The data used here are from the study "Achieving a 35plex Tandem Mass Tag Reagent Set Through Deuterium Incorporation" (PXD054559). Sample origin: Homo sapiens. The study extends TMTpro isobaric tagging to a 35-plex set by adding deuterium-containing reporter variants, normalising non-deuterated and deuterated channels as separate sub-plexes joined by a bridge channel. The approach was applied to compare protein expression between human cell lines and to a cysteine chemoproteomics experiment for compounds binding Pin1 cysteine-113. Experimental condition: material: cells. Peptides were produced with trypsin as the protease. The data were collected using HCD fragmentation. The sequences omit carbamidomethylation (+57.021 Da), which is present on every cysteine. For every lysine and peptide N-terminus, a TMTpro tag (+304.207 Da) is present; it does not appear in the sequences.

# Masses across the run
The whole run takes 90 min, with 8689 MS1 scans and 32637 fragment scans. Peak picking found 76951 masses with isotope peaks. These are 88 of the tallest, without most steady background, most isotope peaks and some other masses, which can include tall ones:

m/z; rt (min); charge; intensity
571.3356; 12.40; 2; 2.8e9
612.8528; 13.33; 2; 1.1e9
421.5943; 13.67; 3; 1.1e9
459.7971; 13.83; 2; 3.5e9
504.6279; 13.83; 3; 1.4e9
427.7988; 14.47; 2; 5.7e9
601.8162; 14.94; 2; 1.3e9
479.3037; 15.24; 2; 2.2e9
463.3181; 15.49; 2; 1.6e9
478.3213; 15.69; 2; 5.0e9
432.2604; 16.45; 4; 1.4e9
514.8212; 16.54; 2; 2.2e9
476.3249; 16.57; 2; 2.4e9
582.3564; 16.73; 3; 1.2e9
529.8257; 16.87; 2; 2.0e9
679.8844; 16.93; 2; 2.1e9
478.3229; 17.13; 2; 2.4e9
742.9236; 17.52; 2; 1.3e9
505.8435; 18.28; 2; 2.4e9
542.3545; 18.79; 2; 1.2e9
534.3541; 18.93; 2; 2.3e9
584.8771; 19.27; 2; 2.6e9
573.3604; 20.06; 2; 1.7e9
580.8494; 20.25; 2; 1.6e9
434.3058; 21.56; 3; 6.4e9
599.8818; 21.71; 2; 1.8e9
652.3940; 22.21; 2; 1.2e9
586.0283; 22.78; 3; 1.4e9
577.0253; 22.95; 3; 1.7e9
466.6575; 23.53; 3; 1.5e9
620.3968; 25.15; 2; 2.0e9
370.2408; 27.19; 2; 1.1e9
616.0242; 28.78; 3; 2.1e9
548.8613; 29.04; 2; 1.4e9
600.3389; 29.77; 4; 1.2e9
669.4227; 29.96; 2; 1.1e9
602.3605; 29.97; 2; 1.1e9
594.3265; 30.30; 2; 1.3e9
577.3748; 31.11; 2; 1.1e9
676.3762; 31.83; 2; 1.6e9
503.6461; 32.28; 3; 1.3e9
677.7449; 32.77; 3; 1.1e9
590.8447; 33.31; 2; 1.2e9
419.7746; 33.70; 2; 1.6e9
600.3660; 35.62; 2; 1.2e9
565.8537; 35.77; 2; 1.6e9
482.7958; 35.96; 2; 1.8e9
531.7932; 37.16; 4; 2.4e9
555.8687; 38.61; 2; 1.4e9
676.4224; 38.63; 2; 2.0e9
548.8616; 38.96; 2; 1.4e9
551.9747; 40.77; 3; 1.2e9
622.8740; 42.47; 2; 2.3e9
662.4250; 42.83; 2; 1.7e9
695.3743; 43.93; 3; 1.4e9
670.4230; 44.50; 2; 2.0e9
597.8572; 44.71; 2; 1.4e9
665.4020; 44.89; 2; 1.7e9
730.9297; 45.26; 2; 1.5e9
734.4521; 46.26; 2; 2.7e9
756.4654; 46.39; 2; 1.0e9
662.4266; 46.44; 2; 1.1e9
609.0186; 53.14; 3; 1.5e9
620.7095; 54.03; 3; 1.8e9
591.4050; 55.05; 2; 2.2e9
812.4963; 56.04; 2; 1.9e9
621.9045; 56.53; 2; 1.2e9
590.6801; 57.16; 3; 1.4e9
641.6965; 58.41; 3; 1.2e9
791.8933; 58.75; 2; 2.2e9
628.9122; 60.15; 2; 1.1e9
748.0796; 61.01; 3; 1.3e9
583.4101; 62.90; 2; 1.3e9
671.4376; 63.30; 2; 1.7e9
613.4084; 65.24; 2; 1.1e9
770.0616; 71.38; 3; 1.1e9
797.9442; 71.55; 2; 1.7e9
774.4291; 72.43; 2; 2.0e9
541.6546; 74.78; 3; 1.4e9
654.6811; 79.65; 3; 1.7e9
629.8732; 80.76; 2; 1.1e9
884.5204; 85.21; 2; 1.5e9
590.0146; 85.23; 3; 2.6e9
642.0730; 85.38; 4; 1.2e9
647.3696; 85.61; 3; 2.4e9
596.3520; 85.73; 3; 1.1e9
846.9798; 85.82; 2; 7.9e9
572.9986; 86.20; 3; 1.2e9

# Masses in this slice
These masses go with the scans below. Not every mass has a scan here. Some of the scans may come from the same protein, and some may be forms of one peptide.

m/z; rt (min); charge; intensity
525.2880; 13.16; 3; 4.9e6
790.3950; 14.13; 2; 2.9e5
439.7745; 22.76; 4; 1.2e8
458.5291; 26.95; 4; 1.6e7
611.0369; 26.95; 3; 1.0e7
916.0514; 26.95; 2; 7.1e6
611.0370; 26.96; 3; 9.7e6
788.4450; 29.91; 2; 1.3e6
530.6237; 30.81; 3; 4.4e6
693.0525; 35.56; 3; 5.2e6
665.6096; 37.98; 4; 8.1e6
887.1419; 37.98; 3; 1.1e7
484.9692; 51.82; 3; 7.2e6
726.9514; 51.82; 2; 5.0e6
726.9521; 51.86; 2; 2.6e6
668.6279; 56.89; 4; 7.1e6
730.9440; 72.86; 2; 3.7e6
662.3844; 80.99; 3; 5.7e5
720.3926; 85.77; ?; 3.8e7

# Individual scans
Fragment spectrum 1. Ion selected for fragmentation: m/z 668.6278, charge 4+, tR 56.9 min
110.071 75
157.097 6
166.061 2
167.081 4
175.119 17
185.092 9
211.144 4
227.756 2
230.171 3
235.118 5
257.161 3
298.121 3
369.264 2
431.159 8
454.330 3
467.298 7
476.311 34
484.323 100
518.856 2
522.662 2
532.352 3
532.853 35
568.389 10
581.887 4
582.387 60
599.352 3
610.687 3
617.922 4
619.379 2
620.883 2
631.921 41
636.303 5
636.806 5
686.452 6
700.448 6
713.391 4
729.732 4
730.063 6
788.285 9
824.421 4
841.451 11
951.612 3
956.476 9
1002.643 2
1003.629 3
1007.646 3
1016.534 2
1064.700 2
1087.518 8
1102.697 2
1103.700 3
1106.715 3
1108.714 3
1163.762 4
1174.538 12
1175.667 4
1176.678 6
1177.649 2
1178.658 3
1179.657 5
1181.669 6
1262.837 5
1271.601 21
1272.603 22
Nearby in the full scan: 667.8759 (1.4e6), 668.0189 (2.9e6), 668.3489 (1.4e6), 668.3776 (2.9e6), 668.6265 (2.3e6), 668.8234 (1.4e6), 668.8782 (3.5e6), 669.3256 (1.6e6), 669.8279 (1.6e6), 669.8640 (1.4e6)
Interpreted peaks: 110.071 [imm H], 157.097 [PS-28 internal], 167.081 [PS-18 internal], 175.119 [y1], 185.092 [PS internal], 211.144 [PL internal], 235.118 [HP internal], 257.161 [y2-17], 369.264 [b1^2+], 431.159 [PSMD internal], 467.298 [b7^3+], 476.311 [b3^2+], 484.323 [y4], 532.853 [b4^2+], 582.387 [b5^2+], 599.352 [y5], 610.687 [b11^3+], 631.921 [b6^2+], 636.303 [y11^2+], 636.806 [y11^2+ isotope], 700.448 [b7^2+], 713.391 [y6], 729.732 [b14^3+], 730.063 [b14^3+ isotope], 824.421 [y7-17], 841.451 [y7], 951.612 [b3], 956.476 [y8], 1064.700 [b4], 1087.518 [y9], 1163.762 [b5], 1174.538 [y10], 1262.837 [b6], 1271.601 [y11], 1272.603 [y11 isotope]
Interpretation: KVDLVVHPSMDQNDPLVR selected as M+1 (prob. 99%)

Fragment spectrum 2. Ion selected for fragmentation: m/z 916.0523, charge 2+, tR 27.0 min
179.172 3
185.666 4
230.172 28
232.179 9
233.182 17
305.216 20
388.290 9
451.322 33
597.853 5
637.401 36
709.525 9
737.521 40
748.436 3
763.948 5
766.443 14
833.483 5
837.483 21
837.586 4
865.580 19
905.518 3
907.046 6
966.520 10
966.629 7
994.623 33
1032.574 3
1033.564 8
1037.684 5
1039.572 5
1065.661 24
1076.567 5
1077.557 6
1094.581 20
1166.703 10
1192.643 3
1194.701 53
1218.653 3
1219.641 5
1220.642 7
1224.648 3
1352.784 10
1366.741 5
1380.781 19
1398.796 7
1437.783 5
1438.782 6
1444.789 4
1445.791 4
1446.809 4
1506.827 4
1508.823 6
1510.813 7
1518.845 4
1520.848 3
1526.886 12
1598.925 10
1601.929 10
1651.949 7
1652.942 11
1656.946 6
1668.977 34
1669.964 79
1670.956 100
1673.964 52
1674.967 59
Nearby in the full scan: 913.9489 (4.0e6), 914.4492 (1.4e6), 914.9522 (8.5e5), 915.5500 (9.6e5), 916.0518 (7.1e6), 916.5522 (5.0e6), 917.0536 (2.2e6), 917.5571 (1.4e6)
Interpreted peaks: 305.216 [intact tag], 451.322 [y1], 597.853 [b5^2+], 637.401 [y2], 709.525 [a1], 737.521 [b1], 748.436 [y3-18], 766.443 [y3], 837.483 [y4], 837.586 [a2], 865.580 [b2], 907.046 [precursor-18^2+], 966.520 [y5], 966.629 [a3], 994.623 [b3], 1065.661 [b4], 1076.567 [y6-18], 1077.557 [y6-17], 1094.581 [y6], 1166.703 [a5], 1194.701 [b5], 1352.784 [a6], 1380.781 [b6]
Interpretation: KQEAEWK (prob. 99%)

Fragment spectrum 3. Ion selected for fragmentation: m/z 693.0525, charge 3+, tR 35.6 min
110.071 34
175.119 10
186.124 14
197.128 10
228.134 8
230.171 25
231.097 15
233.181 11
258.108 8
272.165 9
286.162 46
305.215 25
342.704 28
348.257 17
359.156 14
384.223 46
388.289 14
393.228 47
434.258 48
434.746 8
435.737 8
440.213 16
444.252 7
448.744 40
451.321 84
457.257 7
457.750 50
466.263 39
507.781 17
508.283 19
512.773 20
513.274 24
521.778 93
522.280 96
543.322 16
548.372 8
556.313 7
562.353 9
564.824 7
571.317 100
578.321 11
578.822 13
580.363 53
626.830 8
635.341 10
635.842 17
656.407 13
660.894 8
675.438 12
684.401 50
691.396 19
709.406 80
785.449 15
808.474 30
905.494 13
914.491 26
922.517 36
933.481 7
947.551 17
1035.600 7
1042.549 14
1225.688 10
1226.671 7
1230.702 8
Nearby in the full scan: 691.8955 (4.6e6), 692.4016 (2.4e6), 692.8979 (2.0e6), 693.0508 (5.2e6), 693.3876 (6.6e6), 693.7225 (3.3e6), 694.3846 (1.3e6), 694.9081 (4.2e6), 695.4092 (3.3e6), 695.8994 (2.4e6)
Interpreted peaks: 110.071 [imm H], 228.134 [IN internal], 231.097 [TE internal], 258.108 [EQ internal], 286.162 [b2^2+], 305.215 [intact tag], 342.704 [b3^2+], 359.156 [TEQ internal], 384.223 [b4-18^2+], 393.228 [b4^2+], 434.258 [b1], 448.744 [b5-18^2+], 451.321 [y1], 457.750 [b5^2+], 512.773 [b6-18^2+], 513.274 [b6-18^2+ isotope], 521.778 [b6^2+], 522.280 [b6^2+ isotope], 543.322 [a2], 562.353 [y2-18], 571.317 [b2], 578.321 [b7^2+], 578.822 [b7^2+ isotope], 580.363 [y2], 626.830 [b8-17^2+], 635.341 [b8^2+], 656.407 [a3], 684.401 [b3], 691.396 [y3-18], 709.406 [y3], 785.449 [b4], 808.474 [y4], 905.494 [y5-17], 914.491 [b5], 922.517 [y5], 1035.600 [y6], 1042.549 [b6]
Interpretation: EHLTEQINVEEK (prob. 99%)

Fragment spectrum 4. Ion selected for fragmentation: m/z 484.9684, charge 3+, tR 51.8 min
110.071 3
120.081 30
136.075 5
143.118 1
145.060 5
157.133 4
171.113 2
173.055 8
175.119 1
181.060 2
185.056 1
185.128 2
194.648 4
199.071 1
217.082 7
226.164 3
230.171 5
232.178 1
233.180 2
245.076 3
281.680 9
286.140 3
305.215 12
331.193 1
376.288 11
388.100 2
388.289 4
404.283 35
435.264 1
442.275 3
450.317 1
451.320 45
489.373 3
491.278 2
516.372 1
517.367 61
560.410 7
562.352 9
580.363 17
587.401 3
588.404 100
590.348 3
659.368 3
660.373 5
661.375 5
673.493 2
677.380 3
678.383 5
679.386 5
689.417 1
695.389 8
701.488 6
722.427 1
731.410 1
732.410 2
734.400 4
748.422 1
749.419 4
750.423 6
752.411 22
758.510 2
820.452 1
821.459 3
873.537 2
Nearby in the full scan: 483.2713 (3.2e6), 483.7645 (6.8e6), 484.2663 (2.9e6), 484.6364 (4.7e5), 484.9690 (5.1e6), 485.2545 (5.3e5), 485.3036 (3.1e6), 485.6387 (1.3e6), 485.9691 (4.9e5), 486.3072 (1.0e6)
Interpreted peaks: 143.118 [IG-28 internal], 145.060 [GD-28 internal], 157.133 [LA-28 internal], 171.113 [IG internal], 173.055 [GD internal], 185.128 [LA internal], 217.082 [DE-28 internal], 226.164 [y1^2+], 245.076 [DE internal], 281.680 [y2-18^2+], 286.140 [IGD internal], 305.215 [intact tag], 376.288 [a1], 404.283 [b1], 451.320 [y1], 489.373 [a2], 517.367 [b2], 560.410 [a3], 562.352 [y2-18], 580.363 [y2], 588.404 [b3], 673.493 [a4], 677.380 [y3-18], 695.389 [y3], 701.488 [b4], 734.400 [y4-18], 752.411 [y4], 758.510 [b5], 873.537 [b6]
Interpretation: VLAIGDEK (prob. 99%)

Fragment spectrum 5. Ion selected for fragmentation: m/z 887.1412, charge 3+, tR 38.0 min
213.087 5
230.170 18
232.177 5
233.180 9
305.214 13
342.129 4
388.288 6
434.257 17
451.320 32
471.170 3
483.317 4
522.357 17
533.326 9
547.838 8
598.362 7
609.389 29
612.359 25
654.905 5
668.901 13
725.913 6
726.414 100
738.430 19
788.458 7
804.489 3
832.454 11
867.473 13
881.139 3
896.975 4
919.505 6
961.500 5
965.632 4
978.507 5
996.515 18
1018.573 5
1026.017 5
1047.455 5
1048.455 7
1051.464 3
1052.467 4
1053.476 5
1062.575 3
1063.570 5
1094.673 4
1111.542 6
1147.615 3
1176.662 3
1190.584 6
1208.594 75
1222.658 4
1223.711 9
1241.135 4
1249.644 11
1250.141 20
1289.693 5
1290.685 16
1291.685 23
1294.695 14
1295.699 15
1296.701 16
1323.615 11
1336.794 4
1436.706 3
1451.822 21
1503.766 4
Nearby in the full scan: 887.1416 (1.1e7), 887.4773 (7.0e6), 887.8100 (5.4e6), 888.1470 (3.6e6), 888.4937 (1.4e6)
Interpreted peaks: 213.087 [DP internal], 305.214 [intact tag], 342.129 [PDE internal], 434.257 [b1], 451.320 [y1], 471.170 [PDEE internal], 483.317 [b3^2+], 522.357 [y2], 533.326 [b2], 547.838 [b4^2+], 609.389 [y3], 612.359 [b5^2+], 668.901 [b6^2+], 726.414 [b7^2+], 738.430 [y4], 832.454 [b9^2+], 867.473 [y5], 881.139 [precursor-18^3+], 896.975 [b10^2+], 961.500 [b11^2+], 965.632 [b3], 978.507 [y6-18], 996.515 [y6], 1026.017 [b12^2+], 1094.673 [b4], 1111.542 [y7], 1190.584 [y8-18], 1208.594 [y8], 1223.711 [b5], 1323.615 [y9], 1336.794 [b6], 1436.706 [y10], 1451.822 [b7]
Interpretation: EVKEEIDPDEEESAK (prob. 99%)

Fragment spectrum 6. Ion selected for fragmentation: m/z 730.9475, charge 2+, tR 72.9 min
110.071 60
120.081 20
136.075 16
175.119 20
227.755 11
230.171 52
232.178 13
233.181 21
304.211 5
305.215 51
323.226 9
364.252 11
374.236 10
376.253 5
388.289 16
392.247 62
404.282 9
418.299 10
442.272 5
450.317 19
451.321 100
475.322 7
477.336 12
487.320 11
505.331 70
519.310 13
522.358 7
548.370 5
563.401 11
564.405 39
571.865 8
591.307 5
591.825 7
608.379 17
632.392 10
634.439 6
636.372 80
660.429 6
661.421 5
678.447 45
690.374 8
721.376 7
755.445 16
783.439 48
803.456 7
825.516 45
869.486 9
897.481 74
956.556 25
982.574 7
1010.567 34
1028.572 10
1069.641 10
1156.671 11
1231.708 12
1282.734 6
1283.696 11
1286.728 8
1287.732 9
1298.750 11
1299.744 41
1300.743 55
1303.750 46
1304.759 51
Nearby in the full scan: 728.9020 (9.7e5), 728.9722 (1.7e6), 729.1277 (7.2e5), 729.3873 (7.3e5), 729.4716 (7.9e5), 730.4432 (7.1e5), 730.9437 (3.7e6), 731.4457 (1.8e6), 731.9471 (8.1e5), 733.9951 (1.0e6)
Interpreted peaks: 120.081 [imm F], 305.215 [intact tag], 364.252 [a1], 392.247 [b1], 451.321 [y1], 477.336 [a2], 487.320 [b2-18], 505.331 [b2], 564.405 [y2], 608.379 [a3], 636.372 [b3], 661.421 [y3-17], 678.447 [y3], 755.445 [a4], 783.439 [b4], 825.516 [y4], 869.486 [a5], 897.481 [b5], 956.556 [y5], 982.574 [a6], 1010.567 [b6], 1069.641 [y6]
Interpretation: SIMFNLK (prob. 45%) / SLMFNLK (prob. 45%)
I/L variants: identical fragment masses.

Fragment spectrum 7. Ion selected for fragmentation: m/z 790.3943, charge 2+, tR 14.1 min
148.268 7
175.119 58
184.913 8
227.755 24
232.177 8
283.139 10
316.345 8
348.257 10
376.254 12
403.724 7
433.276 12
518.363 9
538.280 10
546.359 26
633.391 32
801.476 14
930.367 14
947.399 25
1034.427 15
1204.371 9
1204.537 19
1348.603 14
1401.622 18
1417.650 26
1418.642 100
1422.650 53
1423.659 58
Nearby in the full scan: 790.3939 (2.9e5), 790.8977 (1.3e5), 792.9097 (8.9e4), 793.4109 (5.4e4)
Interpreted peaks: 175.119 [y1], 283.139 [PAN internal], 348.257 [a1], 376.254 [b1], 433.276 [b2], 518.363 [a3], 546.359 [b3], 633.391 [b4], 801.476 [b6], 930.367 [y8-17], 947.399 [y8], 1034.427 [y9], 1204.537 [y11]
Interpretation: AGLSPANCQSDR (prob. 99%)

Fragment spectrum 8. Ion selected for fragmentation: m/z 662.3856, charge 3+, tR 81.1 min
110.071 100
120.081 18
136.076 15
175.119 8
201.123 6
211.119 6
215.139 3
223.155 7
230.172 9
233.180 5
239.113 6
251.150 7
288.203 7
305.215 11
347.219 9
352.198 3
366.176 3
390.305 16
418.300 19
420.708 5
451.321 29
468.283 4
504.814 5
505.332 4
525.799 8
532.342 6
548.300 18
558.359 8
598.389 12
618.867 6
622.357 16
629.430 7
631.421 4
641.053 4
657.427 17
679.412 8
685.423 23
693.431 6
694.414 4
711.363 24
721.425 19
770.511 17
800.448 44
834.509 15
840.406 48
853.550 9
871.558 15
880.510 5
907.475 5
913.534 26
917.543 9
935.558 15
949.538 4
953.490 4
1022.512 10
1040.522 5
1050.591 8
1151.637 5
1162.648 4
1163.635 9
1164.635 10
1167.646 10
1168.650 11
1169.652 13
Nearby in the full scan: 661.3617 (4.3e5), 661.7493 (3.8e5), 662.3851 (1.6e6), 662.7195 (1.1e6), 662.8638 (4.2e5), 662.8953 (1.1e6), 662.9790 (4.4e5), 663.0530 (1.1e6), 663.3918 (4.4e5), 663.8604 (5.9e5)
Interpreted peaks: 110.071 [imm H], 120.081 [imm F], 211.119 [TH-28 internal], 215.139 [LT internal], 223.155 [HL-28 internal], 239.113 [TH internal], 251.150 [HL internal], 305.215 [intact tag], 352.198 [LTH internal], 366.176 [HLD internal], 390.305 [a1], 418.300 [b1], 451.321 [y1], 525.799 [y6^2+], 558.359 [b3-64], 598.389 [y2], 622.357 [b3], 641.053 [precursor-64^3+], 657.427 [b4-64], 685.423 [y3], 693.431 [a4], 721.425 [b4], 770.511 [b5-64], 800.448 [y4], 834.509 [b5], 871.558 [b6-64], 913.534 [y5], 917.543 [b6-18], 935.558 [b6], 1050.591 [y6], 1151.637 [y7]
Interpretation: IM[Oxidation]GVLTHLDSFK (prob. 99%)

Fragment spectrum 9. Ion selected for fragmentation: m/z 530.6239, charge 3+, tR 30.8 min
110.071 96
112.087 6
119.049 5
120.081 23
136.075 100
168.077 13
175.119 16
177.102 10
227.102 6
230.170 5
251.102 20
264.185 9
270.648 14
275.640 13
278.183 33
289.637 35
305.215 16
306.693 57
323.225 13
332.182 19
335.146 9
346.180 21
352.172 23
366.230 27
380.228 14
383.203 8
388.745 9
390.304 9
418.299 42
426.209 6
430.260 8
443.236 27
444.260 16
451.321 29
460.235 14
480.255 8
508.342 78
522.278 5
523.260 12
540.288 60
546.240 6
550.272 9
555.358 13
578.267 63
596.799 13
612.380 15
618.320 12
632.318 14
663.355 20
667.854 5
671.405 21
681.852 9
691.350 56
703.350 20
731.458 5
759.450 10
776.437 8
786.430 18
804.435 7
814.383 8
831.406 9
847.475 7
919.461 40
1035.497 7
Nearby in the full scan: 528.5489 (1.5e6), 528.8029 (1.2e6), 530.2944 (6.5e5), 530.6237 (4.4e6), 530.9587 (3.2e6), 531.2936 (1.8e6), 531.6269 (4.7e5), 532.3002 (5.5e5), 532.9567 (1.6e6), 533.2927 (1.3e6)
Interpreted peaks: 110.071 [imm H], 112.087 [imm R-17], 120.081 [imm F], 136.075 [imm Y], 175.119 [y1], 270.648 [y5^2+], 278.183 [b2^2+], 305.215 [intact tag], 306.693 [b3^2+], 346.180 [y3], 380.228 [b4^2+], 390.304 [a1], 418.299 [b1], 426.209 [y4-17], 443.236 [y4], 444.260 [b5^2+], 523.260 [y5-17], 540.288 [y5], 555.358 [b2], 578.267 [y10-17^2+], 612.380 [b3], 703.350 [y6], 731.458 [a4], 759.450 [b4], 814.383 [y7-17], 831.406 [y7], 1035.497 [y9]
Interpretation: LHGFQYPPGNR (prob. 99%)

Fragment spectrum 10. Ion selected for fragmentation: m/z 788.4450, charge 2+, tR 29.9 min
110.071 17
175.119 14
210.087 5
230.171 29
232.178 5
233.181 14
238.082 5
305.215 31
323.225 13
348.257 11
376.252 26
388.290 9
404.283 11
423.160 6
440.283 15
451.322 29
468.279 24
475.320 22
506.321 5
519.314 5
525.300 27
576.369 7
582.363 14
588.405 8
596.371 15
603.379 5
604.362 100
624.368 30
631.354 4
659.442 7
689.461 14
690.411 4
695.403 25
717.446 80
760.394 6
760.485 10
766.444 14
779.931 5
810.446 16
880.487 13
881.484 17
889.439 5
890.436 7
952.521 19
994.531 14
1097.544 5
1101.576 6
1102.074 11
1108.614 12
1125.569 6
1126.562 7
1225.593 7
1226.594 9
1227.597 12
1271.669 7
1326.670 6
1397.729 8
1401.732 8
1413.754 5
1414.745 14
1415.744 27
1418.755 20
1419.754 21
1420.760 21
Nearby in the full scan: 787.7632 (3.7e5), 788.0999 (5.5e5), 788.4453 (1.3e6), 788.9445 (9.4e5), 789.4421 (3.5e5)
Interpreted peaks: 305.215 [intact tag], 440.283 [a1], 451.322 [y1], 468.279 [b1], 525.300 [b2], 582.363 [y2], 596.371 [a3], 624.368 [b3], 695.403 [b4], 766.444 [b5], 779.931 [precursor-17^2+], 810.446 [y4], 880.487 [b6], 881.484 [y5], 952.521 [y6], 994.531 [b7], 1108.614 [y8], 1125.569 [b8]
Interpretation: YGVAANNMK (prob. 99%)

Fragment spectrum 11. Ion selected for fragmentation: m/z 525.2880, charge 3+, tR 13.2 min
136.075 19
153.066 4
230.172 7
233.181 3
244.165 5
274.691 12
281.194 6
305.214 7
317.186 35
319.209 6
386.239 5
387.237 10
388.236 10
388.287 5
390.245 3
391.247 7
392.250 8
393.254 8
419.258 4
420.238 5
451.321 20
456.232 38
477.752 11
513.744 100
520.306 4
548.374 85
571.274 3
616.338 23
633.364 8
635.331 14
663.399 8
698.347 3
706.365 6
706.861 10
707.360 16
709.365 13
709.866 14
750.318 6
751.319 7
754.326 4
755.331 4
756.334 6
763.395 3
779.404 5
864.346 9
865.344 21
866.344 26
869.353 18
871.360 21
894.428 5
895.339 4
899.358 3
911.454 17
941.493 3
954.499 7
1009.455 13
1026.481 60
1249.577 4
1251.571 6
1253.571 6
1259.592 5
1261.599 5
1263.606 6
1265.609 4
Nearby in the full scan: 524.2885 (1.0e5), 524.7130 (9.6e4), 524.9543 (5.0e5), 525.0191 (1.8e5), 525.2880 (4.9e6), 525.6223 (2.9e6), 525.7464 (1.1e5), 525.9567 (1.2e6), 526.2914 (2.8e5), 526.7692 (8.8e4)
Interpreted peaks: 136.075 [imm Y], 274.691 [y2^2+], 305.214 [intact tag], 317.186 [b3^2+], 451.321 [y1], 456.232 [b5^2+], 513.744 [b6^2+], 548.374 [y2], 616.338 [b3-17], 633.364 [b3], 663.399 [y3], 779.404 [b4-17], 894.428 [b5-17], 911.454 [b5], 941.493 [y5], 1009.455 [b6-17], 1026.481 [b6]
Interpretation: RGDYDDPK (prob. 98%)

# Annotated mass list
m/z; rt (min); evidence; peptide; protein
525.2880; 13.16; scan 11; RGDYDDPK; GTF3C1
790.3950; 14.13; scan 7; AGLSPANCQSDR; BMS1
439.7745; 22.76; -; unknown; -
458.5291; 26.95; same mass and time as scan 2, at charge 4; KQEAEWK; CLTA
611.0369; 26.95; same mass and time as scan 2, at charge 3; KQEAEWK; CLTA
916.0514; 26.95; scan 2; KQEAEWK; CLTA
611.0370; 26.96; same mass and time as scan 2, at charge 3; KQEAEWK; CLTA
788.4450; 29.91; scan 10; YGVAANNMK; PHF3
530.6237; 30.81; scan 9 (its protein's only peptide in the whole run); LHGFQYPPGNR; RBM45 (rests on one peptide)
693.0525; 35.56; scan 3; EHLTEQINVEEK; PHF3
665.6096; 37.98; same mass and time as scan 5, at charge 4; EVKEEIDPDEEESAK; BMS1
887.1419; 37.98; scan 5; EVKEEIDPDEEESAK; BMS1
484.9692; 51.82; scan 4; VLAIGDEK; GTF3C1
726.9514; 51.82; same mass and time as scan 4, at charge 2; VLAIGDEK; GTF3C1
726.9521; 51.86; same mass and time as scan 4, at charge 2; VLAIGDEK; GTF3C1
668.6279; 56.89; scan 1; KVDLVVHPSMDQNDPLVR selected as M+1; GTF3C1
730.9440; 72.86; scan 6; SIMFNLK (I or L uncertain); PHF3 (or a close relative)
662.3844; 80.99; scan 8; IM[Oxidation]GVLTHLDSFK; BMS1
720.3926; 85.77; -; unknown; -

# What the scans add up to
- Scans 1, 4 and 11: 3 peptides of General transcription factor 3C polypeptide 1 (GTF3C1, Q12789). These scans cover residues 687-704, 1354-1361 and 1402-1409 of its 2109 residues.
- Scans 3, 6 and 10: 3 peptides of PHD finger protein 3 (PHF3, Q92576). These scans cover residues 983-989, 1298-1306 and 1689-1700 of its 2039 residues. 1 of the peptides could also come from a close relative.
- Scans 5, 7 and 8: 3 peptides of Ribosome biogenesis protein BMS1 homolog (BMS1, Q14692). These scans cover residues 179-190, 549-560 and 808-822 of its 1282 residues.